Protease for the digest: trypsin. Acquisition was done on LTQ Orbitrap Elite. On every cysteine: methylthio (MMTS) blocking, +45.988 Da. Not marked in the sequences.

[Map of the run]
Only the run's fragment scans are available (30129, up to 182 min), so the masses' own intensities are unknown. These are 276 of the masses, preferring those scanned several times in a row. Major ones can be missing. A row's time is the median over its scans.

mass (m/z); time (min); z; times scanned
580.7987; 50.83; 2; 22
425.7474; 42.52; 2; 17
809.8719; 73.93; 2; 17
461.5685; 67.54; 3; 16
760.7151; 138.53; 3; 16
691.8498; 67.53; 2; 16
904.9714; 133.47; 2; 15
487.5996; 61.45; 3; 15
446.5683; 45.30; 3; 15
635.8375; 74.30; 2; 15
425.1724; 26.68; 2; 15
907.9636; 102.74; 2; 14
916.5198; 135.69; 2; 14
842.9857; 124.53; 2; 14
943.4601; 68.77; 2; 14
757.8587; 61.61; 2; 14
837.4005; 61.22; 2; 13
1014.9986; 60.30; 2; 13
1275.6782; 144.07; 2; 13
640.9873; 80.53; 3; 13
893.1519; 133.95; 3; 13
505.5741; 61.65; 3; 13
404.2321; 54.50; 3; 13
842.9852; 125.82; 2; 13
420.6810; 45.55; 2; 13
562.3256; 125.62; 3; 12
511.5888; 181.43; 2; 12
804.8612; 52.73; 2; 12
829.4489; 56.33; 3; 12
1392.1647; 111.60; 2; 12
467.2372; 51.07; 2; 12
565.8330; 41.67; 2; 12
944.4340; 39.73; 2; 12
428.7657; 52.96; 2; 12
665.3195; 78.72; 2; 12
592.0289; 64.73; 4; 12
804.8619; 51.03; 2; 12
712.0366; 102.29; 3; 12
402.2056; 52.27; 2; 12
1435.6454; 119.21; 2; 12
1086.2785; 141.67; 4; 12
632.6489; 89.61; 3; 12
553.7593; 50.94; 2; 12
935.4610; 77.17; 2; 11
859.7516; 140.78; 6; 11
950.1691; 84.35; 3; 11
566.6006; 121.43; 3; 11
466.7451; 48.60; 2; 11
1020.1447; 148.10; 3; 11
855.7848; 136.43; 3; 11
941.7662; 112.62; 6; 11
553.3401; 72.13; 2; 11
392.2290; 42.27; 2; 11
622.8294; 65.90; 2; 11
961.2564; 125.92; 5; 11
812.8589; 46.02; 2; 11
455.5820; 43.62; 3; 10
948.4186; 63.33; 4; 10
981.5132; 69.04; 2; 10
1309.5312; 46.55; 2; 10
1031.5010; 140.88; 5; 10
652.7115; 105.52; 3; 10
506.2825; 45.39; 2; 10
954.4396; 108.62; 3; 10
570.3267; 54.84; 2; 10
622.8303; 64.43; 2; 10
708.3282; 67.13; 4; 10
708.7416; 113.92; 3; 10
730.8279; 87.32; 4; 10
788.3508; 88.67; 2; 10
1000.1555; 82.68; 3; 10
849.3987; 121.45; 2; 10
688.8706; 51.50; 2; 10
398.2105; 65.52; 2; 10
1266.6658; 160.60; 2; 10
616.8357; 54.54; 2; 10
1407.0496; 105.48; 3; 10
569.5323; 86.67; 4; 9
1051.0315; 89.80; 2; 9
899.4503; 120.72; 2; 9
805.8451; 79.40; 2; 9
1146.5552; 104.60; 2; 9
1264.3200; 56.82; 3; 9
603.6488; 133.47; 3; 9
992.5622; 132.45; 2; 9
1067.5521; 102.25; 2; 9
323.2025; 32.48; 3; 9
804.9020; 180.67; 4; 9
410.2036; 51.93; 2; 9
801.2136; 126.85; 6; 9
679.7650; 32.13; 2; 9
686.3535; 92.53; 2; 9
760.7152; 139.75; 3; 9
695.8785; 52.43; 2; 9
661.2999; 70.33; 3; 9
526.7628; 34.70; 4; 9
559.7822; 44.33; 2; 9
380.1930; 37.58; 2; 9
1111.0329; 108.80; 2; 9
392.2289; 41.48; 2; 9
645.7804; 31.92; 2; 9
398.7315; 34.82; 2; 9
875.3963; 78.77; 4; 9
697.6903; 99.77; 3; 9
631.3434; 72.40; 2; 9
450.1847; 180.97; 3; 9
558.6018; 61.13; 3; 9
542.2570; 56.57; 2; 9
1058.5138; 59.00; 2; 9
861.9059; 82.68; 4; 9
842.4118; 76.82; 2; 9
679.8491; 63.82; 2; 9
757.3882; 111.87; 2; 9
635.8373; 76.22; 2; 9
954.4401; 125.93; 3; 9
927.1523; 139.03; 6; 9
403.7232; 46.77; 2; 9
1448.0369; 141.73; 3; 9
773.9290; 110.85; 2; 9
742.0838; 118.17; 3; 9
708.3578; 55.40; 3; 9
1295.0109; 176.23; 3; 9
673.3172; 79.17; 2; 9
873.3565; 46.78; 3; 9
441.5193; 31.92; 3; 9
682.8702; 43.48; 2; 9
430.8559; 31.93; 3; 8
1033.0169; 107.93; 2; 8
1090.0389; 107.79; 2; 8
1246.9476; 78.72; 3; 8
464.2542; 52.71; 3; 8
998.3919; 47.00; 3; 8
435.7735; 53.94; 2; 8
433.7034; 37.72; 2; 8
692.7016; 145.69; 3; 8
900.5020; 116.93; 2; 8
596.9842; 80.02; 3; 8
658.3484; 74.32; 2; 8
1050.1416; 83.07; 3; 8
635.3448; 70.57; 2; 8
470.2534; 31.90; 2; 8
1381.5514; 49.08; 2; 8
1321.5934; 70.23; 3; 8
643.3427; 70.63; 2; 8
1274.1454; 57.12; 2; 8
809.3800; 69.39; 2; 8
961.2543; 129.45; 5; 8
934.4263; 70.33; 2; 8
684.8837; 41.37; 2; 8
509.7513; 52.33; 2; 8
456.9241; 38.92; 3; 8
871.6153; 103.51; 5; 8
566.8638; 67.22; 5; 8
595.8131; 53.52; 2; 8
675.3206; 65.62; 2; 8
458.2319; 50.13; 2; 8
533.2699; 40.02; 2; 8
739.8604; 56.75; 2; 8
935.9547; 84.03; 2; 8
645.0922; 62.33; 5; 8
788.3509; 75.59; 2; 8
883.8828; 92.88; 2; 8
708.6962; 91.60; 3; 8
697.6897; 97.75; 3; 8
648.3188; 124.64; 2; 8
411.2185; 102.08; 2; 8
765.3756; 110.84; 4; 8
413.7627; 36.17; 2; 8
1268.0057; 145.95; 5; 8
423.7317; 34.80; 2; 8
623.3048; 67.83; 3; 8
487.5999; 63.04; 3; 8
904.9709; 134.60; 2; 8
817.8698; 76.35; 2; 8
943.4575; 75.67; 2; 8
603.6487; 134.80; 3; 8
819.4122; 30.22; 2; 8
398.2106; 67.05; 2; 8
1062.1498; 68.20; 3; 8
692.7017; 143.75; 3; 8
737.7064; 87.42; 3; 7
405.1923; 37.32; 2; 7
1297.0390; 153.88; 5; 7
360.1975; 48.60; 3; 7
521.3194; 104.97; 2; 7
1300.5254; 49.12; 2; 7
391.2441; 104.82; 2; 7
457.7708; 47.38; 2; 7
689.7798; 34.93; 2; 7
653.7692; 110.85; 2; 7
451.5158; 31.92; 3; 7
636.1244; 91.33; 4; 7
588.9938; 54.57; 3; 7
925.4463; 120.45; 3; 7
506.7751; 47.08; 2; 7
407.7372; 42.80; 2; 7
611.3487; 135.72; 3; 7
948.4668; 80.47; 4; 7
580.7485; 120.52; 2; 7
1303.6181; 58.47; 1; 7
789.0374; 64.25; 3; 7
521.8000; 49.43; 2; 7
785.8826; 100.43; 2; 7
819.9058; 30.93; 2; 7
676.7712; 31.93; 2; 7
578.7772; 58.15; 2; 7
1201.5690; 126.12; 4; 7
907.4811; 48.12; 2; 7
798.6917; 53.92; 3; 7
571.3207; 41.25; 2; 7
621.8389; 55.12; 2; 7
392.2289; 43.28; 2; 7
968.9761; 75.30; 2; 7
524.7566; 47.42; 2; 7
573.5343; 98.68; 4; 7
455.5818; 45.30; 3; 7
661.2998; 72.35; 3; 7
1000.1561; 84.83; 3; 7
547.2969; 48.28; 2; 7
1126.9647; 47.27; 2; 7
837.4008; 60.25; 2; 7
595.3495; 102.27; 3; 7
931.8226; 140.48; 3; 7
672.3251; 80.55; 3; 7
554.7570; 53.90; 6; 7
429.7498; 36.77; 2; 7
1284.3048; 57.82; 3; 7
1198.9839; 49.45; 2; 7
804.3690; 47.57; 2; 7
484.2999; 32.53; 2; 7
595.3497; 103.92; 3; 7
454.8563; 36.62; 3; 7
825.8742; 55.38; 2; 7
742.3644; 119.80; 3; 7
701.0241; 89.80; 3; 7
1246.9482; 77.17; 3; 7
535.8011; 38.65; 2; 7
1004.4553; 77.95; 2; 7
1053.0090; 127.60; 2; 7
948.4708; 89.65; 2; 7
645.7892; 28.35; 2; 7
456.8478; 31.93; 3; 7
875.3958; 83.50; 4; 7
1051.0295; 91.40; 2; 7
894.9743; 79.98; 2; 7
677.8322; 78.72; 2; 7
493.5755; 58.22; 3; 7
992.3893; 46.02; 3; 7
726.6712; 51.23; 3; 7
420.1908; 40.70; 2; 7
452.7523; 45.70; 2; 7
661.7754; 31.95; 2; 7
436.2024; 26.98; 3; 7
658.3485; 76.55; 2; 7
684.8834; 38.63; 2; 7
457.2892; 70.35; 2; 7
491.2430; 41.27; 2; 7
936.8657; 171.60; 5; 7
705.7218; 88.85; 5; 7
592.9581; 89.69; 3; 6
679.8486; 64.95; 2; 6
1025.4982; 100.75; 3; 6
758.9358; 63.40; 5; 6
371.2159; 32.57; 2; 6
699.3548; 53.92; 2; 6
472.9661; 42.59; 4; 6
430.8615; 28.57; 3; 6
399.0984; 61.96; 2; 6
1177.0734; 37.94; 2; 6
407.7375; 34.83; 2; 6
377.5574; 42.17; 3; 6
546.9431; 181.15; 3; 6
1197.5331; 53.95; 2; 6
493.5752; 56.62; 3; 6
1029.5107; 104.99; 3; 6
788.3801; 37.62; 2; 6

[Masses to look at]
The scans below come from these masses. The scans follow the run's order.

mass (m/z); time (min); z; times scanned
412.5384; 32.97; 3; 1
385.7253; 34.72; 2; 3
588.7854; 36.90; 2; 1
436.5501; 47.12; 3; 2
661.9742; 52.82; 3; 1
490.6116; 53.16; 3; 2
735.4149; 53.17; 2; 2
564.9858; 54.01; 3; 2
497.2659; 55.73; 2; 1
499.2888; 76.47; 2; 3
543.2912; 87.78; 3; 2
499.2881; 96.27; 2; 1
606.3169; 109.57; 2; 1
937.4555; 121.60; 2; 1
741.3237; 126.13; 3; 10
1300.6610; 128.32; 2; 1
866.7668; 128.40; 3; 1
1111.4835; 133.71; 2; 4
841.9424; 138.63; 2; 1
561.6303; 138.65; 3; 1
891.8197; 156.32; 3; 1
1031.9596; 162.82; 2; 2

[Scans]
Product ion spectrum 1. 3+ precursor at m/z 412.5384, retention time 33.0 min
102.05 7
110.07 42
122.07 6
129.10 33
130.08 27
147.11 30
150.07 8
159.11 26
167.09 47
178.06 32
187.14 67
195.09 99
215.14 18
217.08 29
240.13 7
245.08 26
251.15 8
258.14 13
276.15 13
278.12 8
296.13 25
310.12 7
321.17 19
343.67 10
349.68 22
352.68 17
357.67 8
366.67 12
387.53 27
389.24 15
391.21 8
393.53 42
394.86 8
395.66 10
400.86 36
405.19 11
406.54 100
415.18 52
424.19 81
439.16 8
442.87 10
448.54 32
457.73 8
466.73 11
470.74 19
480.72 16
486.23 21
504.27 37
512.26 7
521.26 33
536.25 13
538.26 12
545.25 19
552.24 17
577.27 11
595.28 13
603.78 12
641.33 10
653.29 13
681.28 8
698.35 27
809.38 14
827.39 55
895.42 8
Interpreted peaks:
y1 147.11
y2 276.15
y3 389.24
y4 504.27
y5 641.33
y5++ 321.17
y6 698.35
y6++ 349.68
y7 827.39
y8++ 470.74
y9++ 521.26
y10+++ 393.53
b2 195.09
b3 296.13
b5 538.26
b6 595.28
b7++ 366.67
b8++ 424.19
b9++ 480.72
b10++ 545.25
y2-H2O 258.14
y7-H2O 809.38
y7-H2O++ 405.19
y9-H2O++ 512.26
b4-H2O 391.21
b6-H2O 577.27
b7-H2O++ 357.67
b8-H2O++ 415.18
b10-H2O++ 536.25
a2 167.09
prec-H2O+++ 406.54
internal-TI-CO 187.14
internal-TI 215.14
internal-GHD 310.12
internal-EGHD 439.16
E immonium 102.05
H immonium 110.07
Assignment: GHTIEGHDIEK, probability 0.99

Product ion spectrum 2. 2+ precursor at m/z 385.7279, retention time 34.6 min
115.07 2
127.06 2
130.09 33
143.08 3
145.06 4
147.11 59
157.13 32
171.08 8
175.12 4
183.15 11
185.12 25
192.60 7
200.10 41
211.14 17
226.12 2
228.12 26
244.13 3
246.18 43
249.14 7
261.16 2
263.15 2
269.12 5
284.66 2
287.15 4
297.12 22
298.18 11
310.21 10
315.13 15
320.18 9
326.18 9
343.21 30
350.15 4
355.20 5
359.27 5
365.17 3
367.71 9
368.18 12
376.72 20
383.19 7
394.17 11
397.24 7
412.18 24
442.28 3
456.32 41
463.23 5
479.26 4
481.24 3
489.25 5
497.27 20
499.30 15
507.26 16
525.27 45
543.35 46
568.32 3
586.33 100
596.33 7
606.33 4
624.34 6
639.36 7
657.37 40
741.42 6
Interpreted peaks: -
Assignment: none found

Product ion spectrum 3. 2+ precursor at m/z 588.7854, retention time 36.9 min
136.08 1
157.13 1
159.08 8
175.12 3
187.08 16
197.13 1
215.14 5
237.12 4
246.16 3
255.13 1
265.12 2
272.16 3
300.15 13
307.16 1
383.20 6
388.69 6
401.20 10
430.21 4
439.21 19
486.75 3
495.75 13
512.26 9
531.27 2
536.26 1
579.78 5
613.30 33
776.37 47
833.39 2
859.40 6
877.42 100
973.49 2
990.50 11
Interpreted peaks:
y1 175.12
y2 246.16
y4 512.26
y5 613.30
y5++ 307.16
y6 776.37
y6++ 388.69
y7 877.42
y7++ 439.21
y8 990.50
y8++ 495.75
y9++ 531.27
b3 300.15
b4 401.20
y7-H2O 859.40
y7-H2O++ 430.21
y8-H2O++ 486.75
b4-H2O 383.20
a2 159.08
a3 272.16
prec-H2O++ 579.78
internal-IT-H2O 197.13
internal-IT 215.14
internal-TY-CO 237.12
internal-TY 265.12
Y immonium 136.08
Assignment: DAITYTEHAR, probability 0.99

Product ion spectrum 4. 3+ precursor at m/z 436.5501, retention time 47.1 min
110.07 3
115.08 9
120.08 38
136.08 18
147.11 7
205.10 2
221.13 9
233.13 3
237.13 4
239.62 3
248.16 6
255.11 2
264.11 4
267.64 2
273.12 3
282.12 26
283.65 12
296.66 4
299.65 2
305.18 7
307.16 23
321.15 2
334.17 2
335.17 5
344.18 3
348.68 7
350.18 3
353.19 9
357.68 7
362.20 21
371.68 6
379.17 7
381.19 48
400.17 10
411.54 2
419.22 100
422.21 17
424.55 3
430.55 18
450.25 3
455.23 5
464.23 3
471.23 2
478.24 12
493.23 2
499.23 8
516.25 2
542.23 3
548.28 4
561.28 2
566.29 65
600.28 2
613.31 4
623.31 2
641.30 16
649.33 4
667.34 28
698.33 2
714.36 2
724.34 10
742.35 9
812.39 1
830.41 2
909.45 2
Interpreted peaks:
y1 147.11
y2 248.16
y3 305.18
y4 362.20
y5 419.22
y6 566.29
y6++ 283.65
y7 667.34
y7++ 334.17
y8 830.41
y9++ 464.23
b3 282.12
b4 381.19
b5 478.24
b5++ 239.62
b6 641.30
b6++ 321.15
b7 742.35
b7++ 371.68
y6-H2O 548.28
y7-H2O 649.33
y8-H2O 812.39
y9-H2O 909.45
y9-H2O++ 455.23
b3-H2O 264.11
b7-H2O 724.34
b10-H2O++ 493.23
a4 353.19
a5 450.25
a6 613.31
a7 714.36
prec-H2O+++ 430.55
internal-FG 205.10
internal-HV 237.13
internal-GGGT 273.12
H immonium 110.07
F immonium 120.08
Y immonium 136.08
Assignment: GSHVPYTFGGGTK, probability 0.99

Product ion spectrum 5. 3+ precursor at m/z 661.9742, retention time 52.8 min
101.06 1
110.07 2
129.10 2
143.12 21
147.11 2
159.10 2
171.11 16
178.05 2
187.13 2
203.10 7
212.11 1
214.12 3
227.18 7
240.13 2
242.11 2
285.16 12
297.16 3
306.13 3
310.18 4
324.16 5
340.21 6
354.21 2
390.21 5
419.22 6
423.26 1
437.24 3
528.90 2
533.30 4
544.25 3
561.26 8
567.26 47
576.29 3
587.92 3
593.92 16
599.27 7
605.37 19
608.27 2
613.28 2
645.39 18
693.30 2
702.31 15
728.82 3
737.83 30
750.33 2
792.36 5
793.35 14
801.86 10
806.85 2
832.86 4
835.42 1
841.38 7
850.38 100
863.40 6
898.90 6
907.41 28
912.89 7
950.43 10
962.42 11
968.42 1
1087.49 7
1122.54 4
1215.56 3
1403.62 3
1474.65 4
Interpreted peaks:
y4 390.21
y5 576.29
y7 792.36
y8 863.40
y9 950.43
y10 1087.49
y10++ 544.25
y11 1215.56
y11++ 608.27
y13 1403.62
y13++ 702.31
y14 1474.65
y14++ 737.83
y15++ 801.86
y16++ 850.38
y16+++ 567.26
y17++ 907.41
b2 171.11
b3 285.16
b11++ 561.26
y11-H2O++ 599.27
y13-H2O++ 693.30
y14-H2O++ 728.82
y15-NH3++ 793.35
y16-H2O++ 841.38
y17-NH3++ 898.90
a2 143.12
internal-VN 214.12
internal-PQA 297.16
internal-PQAGMQ 613.28
H immonium 110.07
Assignment: AVNPQAGMQHSAESWGTGR, probability 0.99

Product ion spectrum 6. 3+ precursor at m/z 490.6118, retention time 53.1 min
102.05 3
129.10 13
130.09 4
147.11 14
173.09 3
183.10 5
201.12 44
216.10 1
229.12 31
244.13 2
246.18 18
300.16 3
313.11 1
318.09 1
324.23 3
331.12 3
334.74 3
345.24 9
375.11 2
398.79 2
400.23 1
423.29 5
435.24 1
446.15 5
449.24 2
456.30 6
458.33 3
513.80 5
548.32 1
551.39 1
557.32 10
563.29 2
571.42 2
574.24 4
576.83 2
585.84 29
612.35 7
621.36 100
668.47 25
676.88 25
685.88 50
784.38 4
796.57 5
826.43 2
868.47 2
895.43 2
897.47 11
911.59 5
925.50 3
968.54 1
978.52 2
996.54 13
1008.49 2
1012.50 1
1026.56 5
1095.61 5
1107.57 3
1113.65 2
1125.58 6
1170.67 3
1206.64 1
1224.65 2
Interpreted peaks:
y1 147.11
y2 246.18
y4 458.33
y5 571.42
y6 668.47
y6++ 334.74
y7 796.57
y7++ 398.79
y8 911.59
y8++ 456.30
y10 1113.65
y10++ 557.32
y11 1170.67
y11++ 585.84
y12++ 621.36
y13++ 685.88
b2 229.12
b3 300.16
b10 1012.50
b11 1125.58
b11++ 563.29
b12 1224.65
y1-NH3 130.09
y10-H2O++ 548.32
y11-H2O++ 576.83
y12-H2O++ 612.35
y13-H2O++ 676.88
b11-H2O 1107.57
b12-H2O 1206.64
a2 201.12
internal-AGS 216.10
internal-DK 244.13
internal-SDD 318.09
internal-PLI 324.23
internal-AGSD 331.12
internal-GSDD 375.11
E immonium 102.05
Assignment: VEAGSDDKPLIVVK, probability 0.99

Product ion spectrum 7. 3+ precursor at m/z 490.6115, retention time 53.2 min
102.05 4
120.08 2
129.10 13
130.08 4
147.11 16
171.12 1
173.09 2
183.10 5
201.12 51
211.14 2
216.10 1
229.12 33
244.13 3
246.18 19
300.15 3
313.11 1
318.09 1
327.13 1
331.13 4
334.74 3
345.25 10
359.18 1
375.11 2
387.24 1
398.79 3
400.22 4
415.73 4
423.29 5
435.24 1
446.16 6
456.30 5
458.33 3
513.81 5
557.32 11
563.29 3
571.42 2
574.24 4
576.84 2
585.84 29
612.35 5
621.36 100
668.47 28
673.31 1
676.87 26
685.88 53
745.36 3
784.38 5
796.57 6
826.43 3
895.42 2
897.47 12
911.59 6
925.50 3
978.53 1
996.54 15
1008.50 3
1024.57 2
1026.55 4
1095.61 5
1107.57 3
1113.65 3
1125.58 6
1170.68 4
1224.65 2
The same precursor as scan 6 and at about the same time. Shared peaks include scan 6's y8, y8++, y10, y10++, y11, y11++, y12++ and y13++.
Interpreted peaks:
y1 147.11
y2 246.18
y3 345.25
y4 458.33
y5 571.42
y6 668.47
y6++ 334.74
y7 796.57
y7++ 398.79
y8 911.59
y8++ 456.30
y9++ 513.81
y10 1113.65
y10++ 557.32
y11 1170.68
y11++ 585.84
y12++ 621.36
y13++ 685.88
b2 229.12
b11 1125.58
b11++ 563.29
b12 1224.65
y1-NH3 130.08
y11-H2O++ 576.84
y12-H2O++ 612.35
y13-H2O++ 676.87
b11-H2O 1107.57
a2 201.12
internal-AGS 216.10
internal-DK 244.13
internal-SDD 318.09
internal-AGSD 331.13
internal-GSDD 375.11
internal-PLIV 423.29
E immonium 102.05
Assignment: VEAGSDDKPLIVVK, probability 0.99

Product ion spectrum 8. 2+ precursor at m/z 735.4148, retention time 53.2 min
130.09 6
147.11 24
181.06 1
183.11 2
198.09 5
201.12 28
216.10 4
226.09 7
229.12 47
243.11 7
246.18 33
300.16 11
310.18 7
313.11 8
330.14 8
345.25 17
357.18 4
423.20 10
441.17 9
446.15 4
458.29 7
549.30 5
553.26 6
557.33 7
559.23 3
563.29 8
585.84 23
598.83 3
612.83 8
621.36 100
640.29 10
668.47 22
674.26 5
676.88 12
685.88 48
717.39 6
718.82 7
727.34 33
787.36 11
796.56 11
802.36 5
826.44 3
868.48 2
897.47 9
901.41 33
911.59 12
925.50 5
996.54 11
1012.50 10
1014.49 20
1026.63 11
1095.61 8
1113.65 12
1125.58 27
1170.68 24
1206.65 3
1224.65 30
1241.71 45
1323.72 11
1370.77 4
The same neutral mass as scan 6, at another charge and at about the same time. Shared peaks include scan 6's y7, y8, y10, y10++, y11, y11++, y12++ and y13++.
Interpreted peaks:
y1 147.11
y2 246.18
y3 345.25
y6 668.47
y7 796.56
y8 911.59
y9 1026.63
y10 1113.65
y10++ 557.33
y11 1170.68
y11++ 585.84
y12 1241.71
y12++ 621.36
y13 1370.77
y13++ 685.88
b2 229.12
b3 300.16
b4 357.18
b6 559.23
b7 674.26
b8 802.36
b10 1012.50
b11 1125.58
b11++ 563.29
b12 1224.65
b12++ 612.83
b13 1323.72
y1-NH3 130.09
y13-H2O++ 676.88
b12-H2O 1206.65
a2 201.12
internal-AGS-H2O 198.09
internal-AGS 216.10
Assignment: VEAGSDDKPLIVVK, probability 0.99

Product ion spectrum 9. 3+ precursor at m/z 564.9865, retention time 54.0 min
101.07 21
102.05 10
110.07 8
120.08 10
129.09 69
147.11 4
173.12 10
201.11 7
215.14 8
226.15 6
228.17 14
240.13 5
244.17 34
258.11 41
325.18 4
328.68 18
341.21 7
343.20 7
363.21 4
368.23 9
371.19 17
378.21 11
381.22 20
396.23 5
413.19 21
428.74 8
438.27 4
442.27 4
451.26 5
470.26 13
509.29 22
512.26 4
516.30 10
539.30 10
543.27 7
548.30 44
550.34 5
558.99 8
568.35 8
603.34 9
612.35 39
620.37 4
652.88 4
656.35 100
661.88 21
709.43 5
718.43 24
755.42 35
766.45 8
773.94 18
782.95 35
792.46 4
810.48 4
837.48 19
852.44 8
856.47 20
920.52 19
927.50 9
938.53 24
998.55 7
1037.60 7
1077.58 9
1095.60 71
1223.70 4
Interpreted peaks:
y1 147.11
y2 244.17
y3 381.22
y4 509.29
y5 656.35
y5++ 328.68
y6 755.42
y6++ 378.21
y7 856.47
y7++ 428.74
y8 927.50
y9 998.55
y10 1095.60
y10++ 548.30
y11 1223.70
y11++ 612.35
y12++ 661.88
y13++ 718.43
y14++ 782.95
b3 258.11
b4 371.19
b5 470.26
b8 766.45
b9 837.48
b10 938.53
b11 1037.60
y3-H2O 363.21
y10-H2O 1077.58
y10-H2O++ 539.30
y11-H2O++ 603.34
y12-H2O++ 652.88
y13-H2O++ 709.43
y14-H2O++ 773.94
b10-H2O 920.52
a2 101.07
a4 343.20
a5 442.27
prec-H2O+++ 558.99
internal-VK 228.17
internal-KPAA 368.23
internal-FQH 413.19
internal-VFQH 512.26
E immonium 102.05
H immonium 110.07
F immonium 120.08
Assignment: GAEIVKPAATVFQHPK, probability 0.99

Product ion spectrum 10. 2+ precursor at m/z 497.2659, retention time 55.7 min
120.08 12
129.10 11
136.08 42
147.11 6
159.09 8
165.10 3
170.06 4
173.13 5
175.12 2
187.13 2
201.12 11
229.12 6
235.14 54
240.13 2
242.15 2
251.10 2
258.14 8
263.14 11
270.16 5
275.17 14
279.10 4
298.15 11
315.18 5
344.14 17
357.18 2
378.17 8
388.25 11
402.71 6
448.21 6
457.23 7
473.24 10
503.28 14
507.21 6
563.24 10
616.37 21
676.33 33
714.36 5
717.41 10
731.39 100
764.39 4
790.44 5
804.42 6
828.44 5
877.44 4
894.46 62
Interpreted peaks:
y1 147.11
y2 275.17
y3 388.25
y4 503.28
y5 616.37
y6 731.39
y7 894.46
b2 263.14
b3 378.17
y1-H2O 129.10
y2-NH3 258.14
y6-NH3 714.36
b4-H2O 473.24
a2 235.14
internal-DI-CO 201.12
internal-DI 229.12
internal-LQ 242.15
internal-YD-CO 251.10
internal-YD 279.10
internal-DID 344.14
internal-DLQ 357.18
internal-DIDL 457.23
internal-YDID 507.21
Y immonium 136.08
Assignment: VYDIDLQK, probability 0.99
Likely interfering peptide: WKIDGSER (2+, m/z 495.75): y1 175.12, b2 315.18, y4 448.21, y5 563.24, y6 676.33, y7 804.42

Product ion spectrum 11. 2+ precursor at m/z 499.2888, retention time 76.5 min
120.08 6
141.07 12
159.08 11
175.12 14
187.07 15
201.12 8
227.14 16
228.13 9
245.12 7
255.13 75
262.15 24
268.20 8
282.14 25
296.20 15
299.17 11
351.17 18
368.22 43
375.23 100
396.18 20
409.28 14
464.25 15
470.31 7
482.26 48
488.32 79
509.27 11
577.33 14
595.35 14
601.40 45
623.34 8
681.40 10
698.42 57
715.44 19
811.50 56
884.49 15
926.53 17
Interpreted peaks:
y1 175.12
y2 262.15
y3 375.23
y4 488.32
y5 601.40
y6 698.42
y7 811.50
y8 926.53
b2 187.07
b6 623.34
y2-NH3 245.12
y4-H2O 470.31
y6-NH3 681.40
b3-H2O 282.14
a2 159.08
a6 595.35
internal-IS 201.12
Assignment: ADLN[Ammonia-loss]IIISR, probability 0.75

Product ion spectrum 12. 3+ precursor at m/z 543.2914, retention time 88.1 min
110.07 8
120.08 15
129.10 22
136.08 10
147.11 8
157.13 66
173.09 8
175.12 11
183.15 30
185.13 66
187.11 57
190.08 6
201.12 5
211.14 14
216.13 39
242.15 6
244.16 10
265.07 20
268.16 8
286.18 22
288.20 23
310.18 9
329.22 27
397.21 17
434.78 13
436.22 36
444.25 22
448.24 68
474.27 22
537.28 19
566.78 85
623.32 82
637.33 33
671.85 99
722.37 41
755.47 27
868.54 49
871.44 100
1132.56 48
Interpreted peaks:
y1 175.12
y2 288.20
y4 474.27
y5 637.33
y7 871.44
y7++ 436.22
y10 1132.56
y10++ 566.78
y11++ 623.32
y12++ 671.85
y12+++ 448.24
y13++ 722.37
b2 185.13
b3 286.18
b3-H2O 268.16
a2 157.13
prec-H2O+++ 537.28
internal-PL 211.14
H immonium 110.07
F immonium 120.08
Y immonium 136.08
Assignment: AITPLGGFPHYGEIR, probability 0.99

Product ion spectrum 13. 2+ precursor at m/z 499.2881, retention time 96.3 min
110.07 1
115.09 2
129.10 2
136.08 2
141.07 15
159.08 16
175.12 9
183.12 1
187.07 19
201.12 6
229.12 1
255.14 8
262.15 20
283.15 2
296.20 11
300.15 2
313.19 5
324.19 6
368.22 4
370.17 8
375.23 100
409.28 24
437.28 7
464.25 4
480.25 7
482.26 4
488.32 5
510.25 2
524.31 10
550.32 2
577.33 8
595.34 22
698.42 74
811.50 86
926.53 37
Interpreted peaks:
y1 175.12
y2 262.15
y3 375.23
y4 488.32
y6 698.42
y7 811.50
y8 926.53
b2 187.07
b3 300.15
b5 510.25
a2 159.08
a5 482.26
internal-IS 201.12
internal-DL 229.12
internal-LN[Ammonia-loss]I 324.19
internal-LN[Ammonia-loss]II 437.28
Assignment: ADLN[Ammonia-loss]IIISR, probability 0.75

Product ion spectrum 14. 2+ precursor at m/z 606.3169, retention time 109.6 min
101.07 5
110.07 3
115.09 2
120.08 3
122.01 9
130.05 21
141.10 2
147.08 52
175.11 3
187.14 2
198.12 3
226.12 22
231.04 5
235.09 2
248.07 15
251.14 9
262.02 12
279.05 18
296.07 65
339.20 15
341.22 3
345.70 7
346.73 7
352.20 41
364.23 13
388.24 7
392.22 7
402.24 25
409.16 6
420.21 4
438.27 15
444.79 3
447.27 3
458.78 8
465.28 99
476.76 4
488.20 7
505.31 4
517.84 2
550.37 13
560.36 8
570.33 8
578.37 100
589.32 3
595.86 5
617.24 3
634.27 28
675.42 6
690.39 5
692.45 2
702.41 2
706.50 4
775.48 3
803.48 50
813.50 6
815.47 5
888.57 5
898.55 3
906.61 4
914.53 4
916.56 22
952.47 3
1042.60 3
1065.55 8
Interpreted peaks:
y1 147.08
y2 296.07
y3 409.16
y5 634.27
b3 352.20
b4 465.28
b5 578.37
b6 675.42
b7 803.48
b7++ 402.24
b8 916.56
b8++ 458.78
b9 1065.55
y1-NH3 130.05
y5-NH3 617.24
b4-H2O 447.27
b5-H2O 560.36
b8-H2O 898.55
a5 550.37
a7 775.48
a8 888.57
internal-PQ-CO 198.12
internal-PQ 226.12
internal-IPQ 339.20
internal-IHL 364.23
internal-PQLC 488.20
Q immonium 101.07
H immonium 110.07
Assignment: TIHLIPQLCQ, probability 0.99

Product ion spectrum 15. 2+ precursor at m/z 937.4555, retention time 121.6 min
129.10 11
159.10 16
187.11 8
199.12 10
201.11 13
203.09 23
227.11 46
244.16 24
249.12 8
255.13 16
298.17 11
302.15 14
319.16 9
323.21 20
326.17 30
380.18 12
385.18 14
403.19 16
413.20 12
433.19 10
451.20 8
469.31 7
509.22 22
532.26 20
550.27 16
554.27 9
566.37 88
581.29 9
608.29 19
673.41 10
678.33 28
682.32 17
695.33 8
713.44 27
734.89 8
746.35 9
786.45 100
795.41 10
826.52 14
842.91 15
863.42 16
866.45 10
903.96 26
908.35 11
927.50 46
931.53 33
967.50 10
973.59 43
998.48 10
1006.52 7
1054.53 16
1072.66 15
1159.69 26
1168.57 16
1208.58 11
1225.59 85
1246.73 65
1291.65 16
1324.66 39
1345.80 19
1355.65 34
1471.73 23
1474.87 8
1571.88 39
Interpreted peaks:
y4 554.27
y5 682.32
y6 795.41
y7 866.45
y8 967.50
y9 1054.53
y10 1168.57
y11 1225.59
y12 1324.66
y13 1471.73
b2 203.09
b3 302.15
b5 550.27
y1-H2O 129.10
b5-H2O 532.26
Assignment: MAVTFVGNSTAIQEMFK, probability 0.90

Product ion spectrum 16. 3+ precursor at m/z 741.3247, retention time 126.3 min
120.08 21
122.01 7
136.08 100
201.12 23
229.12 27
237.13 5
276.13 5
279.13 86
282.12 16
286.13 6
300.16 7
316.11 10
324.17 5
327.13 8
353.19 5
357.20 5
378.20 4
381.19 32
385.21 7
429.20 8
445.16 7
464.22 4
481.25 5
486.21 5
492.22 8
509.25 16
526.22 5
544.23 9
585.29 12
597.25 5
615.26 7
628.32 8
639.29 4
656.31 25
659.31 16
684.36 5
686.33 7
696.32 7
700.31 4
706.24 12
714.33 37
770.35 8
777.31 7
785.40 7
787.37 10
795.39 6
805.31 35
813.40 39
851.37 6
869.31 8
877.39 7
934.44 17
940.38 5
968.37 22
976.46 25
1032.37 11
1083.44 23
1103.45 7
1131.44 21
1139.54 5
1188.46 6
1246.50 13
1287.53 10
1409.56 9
Interpreted peaks:
y2 279.13
y3 378.20
y6 659.31
y7 787.37
y8 934.44
y9 1083.44
y10 1246.50
y11 1409.56
b2 229.12
b4 429.20
b5 544.23
b7 714.33
b8 813.40
b9 976.46
y7-NH3 770.35
b5-H2O 526.22
b6-H2O 639.29
b7-H2O 696.32
b8-H2O 795.39
a7 686.33
a8 785.40
internal-HV 237.13
internal-FQ 276.13
internal-GSH 282.12
internal-AED 316.11
internal-SHV 324.17
internal-YY 327.13
internal-GSHV 381.19
internal-DLGV 385.21
internal-EAED 445.16
F immonium 120.08
Y immonium 136.08
Assignment: VEAEDLGVYYCFQGSHVPY, probability 0.99

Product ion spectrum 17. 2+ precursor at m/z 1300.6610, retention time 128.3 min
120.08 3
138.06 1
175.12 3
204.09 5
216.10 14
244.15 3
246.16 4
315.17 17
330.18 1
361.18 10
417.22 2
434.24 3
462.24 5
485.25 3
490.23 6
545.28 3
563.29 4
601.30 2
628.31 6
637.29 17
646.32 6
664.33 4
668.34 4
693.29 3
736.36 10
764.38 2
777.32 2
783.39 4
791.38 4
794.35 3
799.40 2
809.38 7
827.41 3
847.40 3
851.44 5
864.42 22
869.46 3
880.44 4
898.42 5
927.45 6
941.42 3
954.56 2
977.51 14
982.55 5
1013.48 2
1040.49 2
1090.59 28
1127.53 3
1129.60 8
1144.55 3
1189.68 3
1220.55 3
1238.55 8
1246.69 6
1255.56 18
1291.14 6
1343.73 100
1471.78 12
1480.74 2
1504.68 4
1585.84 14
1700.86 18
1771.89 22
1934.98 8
Interpreted peaks:
y1 175.12
y3 361.18
y4 490.23
y5 637.29
y6 736.36
y7 864.42
y8 977.51
y9 1090.59
y10 1189.68
y11 1246.69
y12 1343.73
y13 1471.78
y14 1585.84
y15 1700.86
y16 1771.89
y17 1934.98
b2 216.10
b3 315.17
b4 462.24
b5 563.29
b6 664.33
b7 827.41
b8 898.42
b11 1255.56
y7-NH3 847.40
b5-H2O 545.28
b6-H2O 646.32
b7-H2O 809.38
b8-H2O 880.44
b11-NH3 1238.55
a4 434.24
a7 799.40
prec-NH3++ 1291.14
F immonium 120.08
Assignment: SQVFTTYADNQPGVLIQVFEGER with an M+2 precursor, probability 0.90

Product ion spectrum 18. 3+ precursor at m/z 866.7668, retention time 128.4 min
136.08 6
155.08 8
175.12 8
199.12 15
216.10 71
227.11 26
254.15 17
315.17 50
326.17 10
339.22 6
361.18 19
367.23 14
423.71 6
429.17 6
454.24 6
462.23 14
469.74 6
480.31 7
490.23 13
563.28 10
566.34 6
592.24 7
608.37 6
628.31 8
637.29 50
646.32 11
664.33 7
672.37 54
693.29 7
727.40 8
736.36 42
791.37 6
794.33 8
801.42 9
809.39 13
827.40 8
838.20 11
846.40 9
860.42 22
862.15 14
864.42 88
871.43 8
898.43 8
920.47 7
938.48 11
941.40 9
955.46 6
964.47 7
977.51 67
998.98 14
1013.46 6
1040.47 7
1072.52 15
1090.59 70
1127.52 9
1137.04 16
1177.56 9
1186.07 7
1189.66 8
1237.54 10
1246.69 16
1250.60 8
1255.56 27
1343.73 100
Interpreted peaks:
y1 175.12
y3 361.18
y4 490.23
y5 637.29
y6 736.36
y7 864.42
y8 977.51
y9 1090.59
y10 1189.66
y11 1246.69
y12 1343.73
y12++ 672.37
b2 216.10
b3 315.17
b4 462.23
b5 563.28
b6 664.33
b7 827.40
b8 898.43
b9 1013.46
b11 1255.56
y7-H2O++ 423.71
y13-H2O++ 727.40
b6-H2O 646.32
b7-H2O 809.39
b11-H2O 1237.54
internal-PG 155.08
internal-PGV 254.15
internal-PGVL 367.23
internal-ADNQ 429.17
Y immonium 136.08
Assignment: SQVFTTYADNQPGVLIQVFEGER, probability 0.99

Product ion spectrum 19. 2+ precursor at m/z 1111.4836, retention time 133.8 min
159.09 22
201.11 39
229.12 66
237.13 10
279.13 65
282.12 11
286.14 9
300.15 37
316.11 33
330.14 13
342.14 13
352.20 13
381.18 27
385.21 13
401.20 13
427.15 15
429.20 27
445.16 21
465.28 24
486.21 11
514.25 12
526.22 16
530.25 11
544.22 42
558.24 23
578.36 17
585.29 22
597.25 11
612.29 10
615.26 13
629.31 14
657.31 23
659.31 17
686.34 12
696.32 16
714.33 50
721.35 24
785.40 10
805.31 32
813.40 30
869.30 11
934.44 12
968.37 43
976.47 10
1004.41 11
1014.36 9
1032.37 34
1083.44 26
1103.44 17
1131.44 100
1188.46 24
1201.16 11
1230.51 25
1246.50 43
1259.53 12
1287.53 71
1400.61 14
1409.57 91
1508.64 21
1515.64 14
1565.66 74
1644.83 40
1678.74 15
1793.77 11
Same neutral mass as scan 16, in a different charge state, but 7 min later. Shared peaks include that scan's b8, b9, y2, y6, y8, y9, y10 and y11.
Interpreted peaks:
y2 279.13
y6 659.31
y8 934.44
y9 1083.44
y10 1246.50
y11 1409.57
y12 1508.64
y13 1565.66
y14 1678.74
y15 1793.77
b2 229.12
b3 300.15
b4 429.20
b5 544.22
b6 657.31
b7 714.33
b8 813.40
b9 976.47
b5-H2O 526.22
b7-H2O 696.32
a6 629.31
a7 686.34
a8 785.40
internal-HV 237.13
internal-DLG 286.14
internal-AED 316.11
internal-DLGV 385.21
internal-EAED 445.16
Assignment: VEAEDLGVYYCFQGSHVPY, probability 0.99

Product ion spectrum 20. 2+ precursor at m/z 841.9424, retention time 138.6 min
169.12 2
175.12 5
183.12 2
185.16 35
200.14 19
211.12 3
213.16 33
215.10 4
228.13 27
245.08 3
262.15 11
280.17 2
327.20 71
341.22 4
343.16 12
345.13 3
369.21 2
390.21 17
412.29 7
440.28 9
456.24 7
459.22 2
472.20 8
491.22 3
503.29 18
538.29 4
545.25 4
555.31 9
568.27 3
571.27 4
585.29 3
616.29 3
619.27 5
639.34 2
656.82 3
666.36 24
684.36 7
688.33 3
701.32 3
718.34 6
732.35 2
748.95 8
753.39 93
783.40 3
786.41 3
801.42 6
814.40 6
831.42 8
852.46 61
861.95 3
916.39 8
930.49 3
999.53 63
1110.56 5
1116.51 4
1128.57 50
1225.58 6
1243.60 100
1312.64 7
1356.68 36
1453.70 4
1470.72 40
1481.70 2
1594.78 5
Interpreted peaks:
y1 175.12
y2 262.15
y3 390.21
y4 503.29
y5 666.36
y6 753.39
y7 852.46
y8 999.53
y9 1128.57
y10 1243.60
y11 1356.68
y12 1470.72
b2 213.16
b3 327.20
b5 555.31
b6 684.36
b7 831.42
b8 930.49
y9-H2O 1110.56
y10-H2O 1225.58
y12-NH3 1453.70
y13-H2O++ 783.40
b5-NH3 538.29
b7-NH3 814.40
a2 185.16
internal-LN-CO 200.14
internal-LN 228.13
internal-LNL 341.22
internal-NLD 343.16
internal-NLDE 472.20
Assignment: VLNLDEFVSYLQSR, probability 0.99

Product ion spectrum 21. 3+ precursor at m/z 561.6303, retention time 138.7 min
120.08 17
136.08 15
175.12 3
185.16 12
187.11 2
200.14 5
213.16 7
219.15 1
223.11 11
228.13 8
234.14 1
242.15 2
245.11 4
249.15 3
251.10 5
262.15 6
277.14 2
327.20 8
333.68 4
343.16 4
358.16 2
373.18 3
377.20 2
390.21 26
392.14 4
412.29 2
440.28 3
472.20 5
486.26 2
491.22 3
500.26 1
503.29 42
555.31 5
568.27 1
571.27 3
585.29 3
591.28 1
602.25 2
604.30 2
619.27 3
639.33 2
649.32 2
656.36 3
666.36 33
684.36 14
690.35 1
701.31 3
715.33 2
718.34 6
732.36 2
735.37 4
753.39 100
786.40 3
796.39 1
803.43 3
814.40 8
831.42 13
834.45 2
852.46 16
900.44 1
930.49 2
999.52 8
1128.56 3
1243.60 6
The same neutral mass as scan 20, in a different charge state and at about the same time. The peaks in common include that scan's y3, y4, y5, y6, y7, y8, y9 and y10.
Interpreted peaks:
y1 175.12
y2 262.15
y3 390.21
y4 503.29
y5 666.36
y5++ 333.68
y6 753.39
y6++ 377.20
y7 852.46
y8 999.52
y8++ 500.26
y9 1128.56
y10 1243.60
b2 213.16
b3 327.20
b4 440.28
b5 555.31
b6 684.36
b7 831.42
b8 930.49
y3-NH3 373.18
y4-NH3 486.26
y5-NH3 649.32
y6-H2O 735.37
y7-H2O 834.45
b7-NH3 814.40
a2 185.16
a4 412.29
a6 656.36
a7 803.43
internal-LN-CO 200.14
internal-LN 228.13
internal-LQ 242.15
internal-NLD 343.16
internal-LDE 358.16
internal-DEF 392.14
internal-NLDE 472.20
F immonium 120.08
Y immonium 136.08
Assignment: VLNLDEFVSYLQSR, probability 0.99

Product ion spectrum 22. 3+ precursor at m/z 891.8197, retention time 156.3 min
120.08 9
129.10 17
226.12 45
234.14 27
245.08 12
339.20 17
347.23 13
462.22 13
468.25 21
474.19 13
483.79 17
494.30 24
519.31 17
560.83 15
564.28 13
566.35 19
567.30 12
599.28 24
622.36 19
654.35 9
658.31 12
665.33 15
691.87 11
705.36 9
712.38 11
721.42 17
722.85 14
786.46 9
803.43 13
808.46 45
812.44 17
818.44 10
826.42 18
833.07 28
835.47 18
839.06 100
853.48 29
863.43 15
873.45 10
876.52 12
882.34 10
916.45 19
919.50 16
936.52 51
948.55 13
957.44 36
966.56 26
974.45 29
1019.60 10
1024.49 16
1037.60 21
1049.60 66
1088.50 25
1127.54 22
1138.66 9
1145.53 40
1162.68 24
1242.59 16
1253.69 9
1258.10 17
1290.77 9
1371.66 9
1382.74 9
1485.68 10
Interpreted peaks:
y2 234.14
y3 347.23
y4 494.30
y5 622.36
y6 721.42
y7 808.46
y8 936.52
y9 1049.60
y10 1162.68
y14++ 818.44
b2 226.12
b8 853.48
b9 966.56
b10 1037.60
b11 1138.66
b12 1253.69
b13 1382.74
y1-H2O 129.10
y8-NH3 919.50
b8-H2O 835.47
b9-H2O 948.55
b10-H2O 1019.60
F immonium 120.08
Assignment: QPVNSLTILATDEQLLQSVQFLSK with an M+1 precursor, probability 0.95

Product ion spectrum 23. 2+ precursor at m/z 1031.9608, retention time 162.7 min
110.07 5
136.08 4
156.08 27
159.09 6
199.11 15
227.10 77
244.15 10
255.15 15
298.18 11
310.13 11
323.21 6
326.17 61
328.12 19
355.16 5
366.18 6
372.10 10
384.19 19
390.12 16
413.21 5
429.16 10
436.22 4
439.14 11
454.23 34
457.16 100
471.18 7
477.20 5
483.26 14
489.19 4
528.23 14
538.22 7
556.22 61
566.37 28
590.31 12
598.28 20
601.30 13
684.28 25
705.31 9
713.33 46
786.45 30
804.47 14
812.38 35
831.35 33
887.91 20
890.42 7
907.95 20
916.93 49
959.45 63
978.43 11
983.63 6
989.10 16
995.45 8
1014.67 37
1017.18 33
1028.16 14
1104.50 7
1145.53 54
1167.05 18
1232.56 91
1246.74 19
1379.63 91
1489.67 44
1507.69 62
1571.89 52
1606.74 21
Interpreted peaks:
y1 156.08
y2 255.15
y3 384.19
y4 483.26
y5 598.28
y7 812.38
y8 959.45
y9 1145.53
y10 1232.56
y11 1379.63
y12 1507.69
y13 1606.74
y15++ 916.93
b3 328.12
b4 457.16
b5 556.22
b6 684.28
b7 831.35
y3-H2O 366.18
y12-H2O 1489.67
b4-H2O 439.14
b5-H2O 538.22
a5 528.23
internal-PE-CO 199.11
internal-PE 227.10
internal-PEV 326.17
internal-PEVQ 454.23
internal-FVDD 477.20
internal-PEVQF 601.30
H immonium 110.07
W immonium 159.09
Assignment: DDPEVQFSWFVDDVEVH, probability 0.90

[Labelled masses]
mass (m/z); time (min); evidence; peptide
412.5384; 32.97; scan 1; GHTIEGHDIEK
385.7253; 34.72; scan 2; not assigned
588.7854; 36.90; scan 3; DAITYTEHAR
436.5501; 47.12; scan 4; GSHVPYTFGGGTK
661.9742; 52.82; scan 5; AVNPQAGMQHSAESWGTGR
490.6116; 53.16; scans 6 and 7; VEAGSDDKPLIVVK
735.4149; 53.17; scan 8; VEAGSDDKPLIVVK
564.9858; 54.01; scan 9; GAEIVKPAATVFQHPK
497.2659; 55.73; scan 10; VYDIDLQK
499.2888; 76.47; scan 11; ADLN[Ammonia-loss]IIISR (uncertain)
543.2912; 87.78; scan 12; AITPLGGFPHYGEIR
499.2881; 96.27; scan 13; ADLN[Ammonia-loss]IIISR (uncertain)
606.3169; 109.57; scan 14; TIHLIPQLCQ
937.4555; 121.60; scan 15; MAVTFVGNSTAIQEMFK
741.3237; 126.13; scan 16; VEAEDLGVYYCFQGSHVPY
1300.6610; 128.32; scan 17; SQVFTTYADNQPGVLIQVFEGER with an M+2 precursor
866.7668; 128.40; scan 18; SQVFTTYADNQPGVLIQVFEGER
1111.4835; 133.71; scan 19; VEAEDLGVYYCFQGSHVPY
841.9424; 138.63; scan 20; VLNLDEFVSYLQSR
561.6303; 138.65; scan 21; VLNLDEFVSYLQSR
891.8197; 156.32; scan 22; QPVNSLTILATDEQLLQSVQFLSK with an M+1 precursor
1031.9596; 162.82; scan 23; DDPEVQFSWFVDDVEVH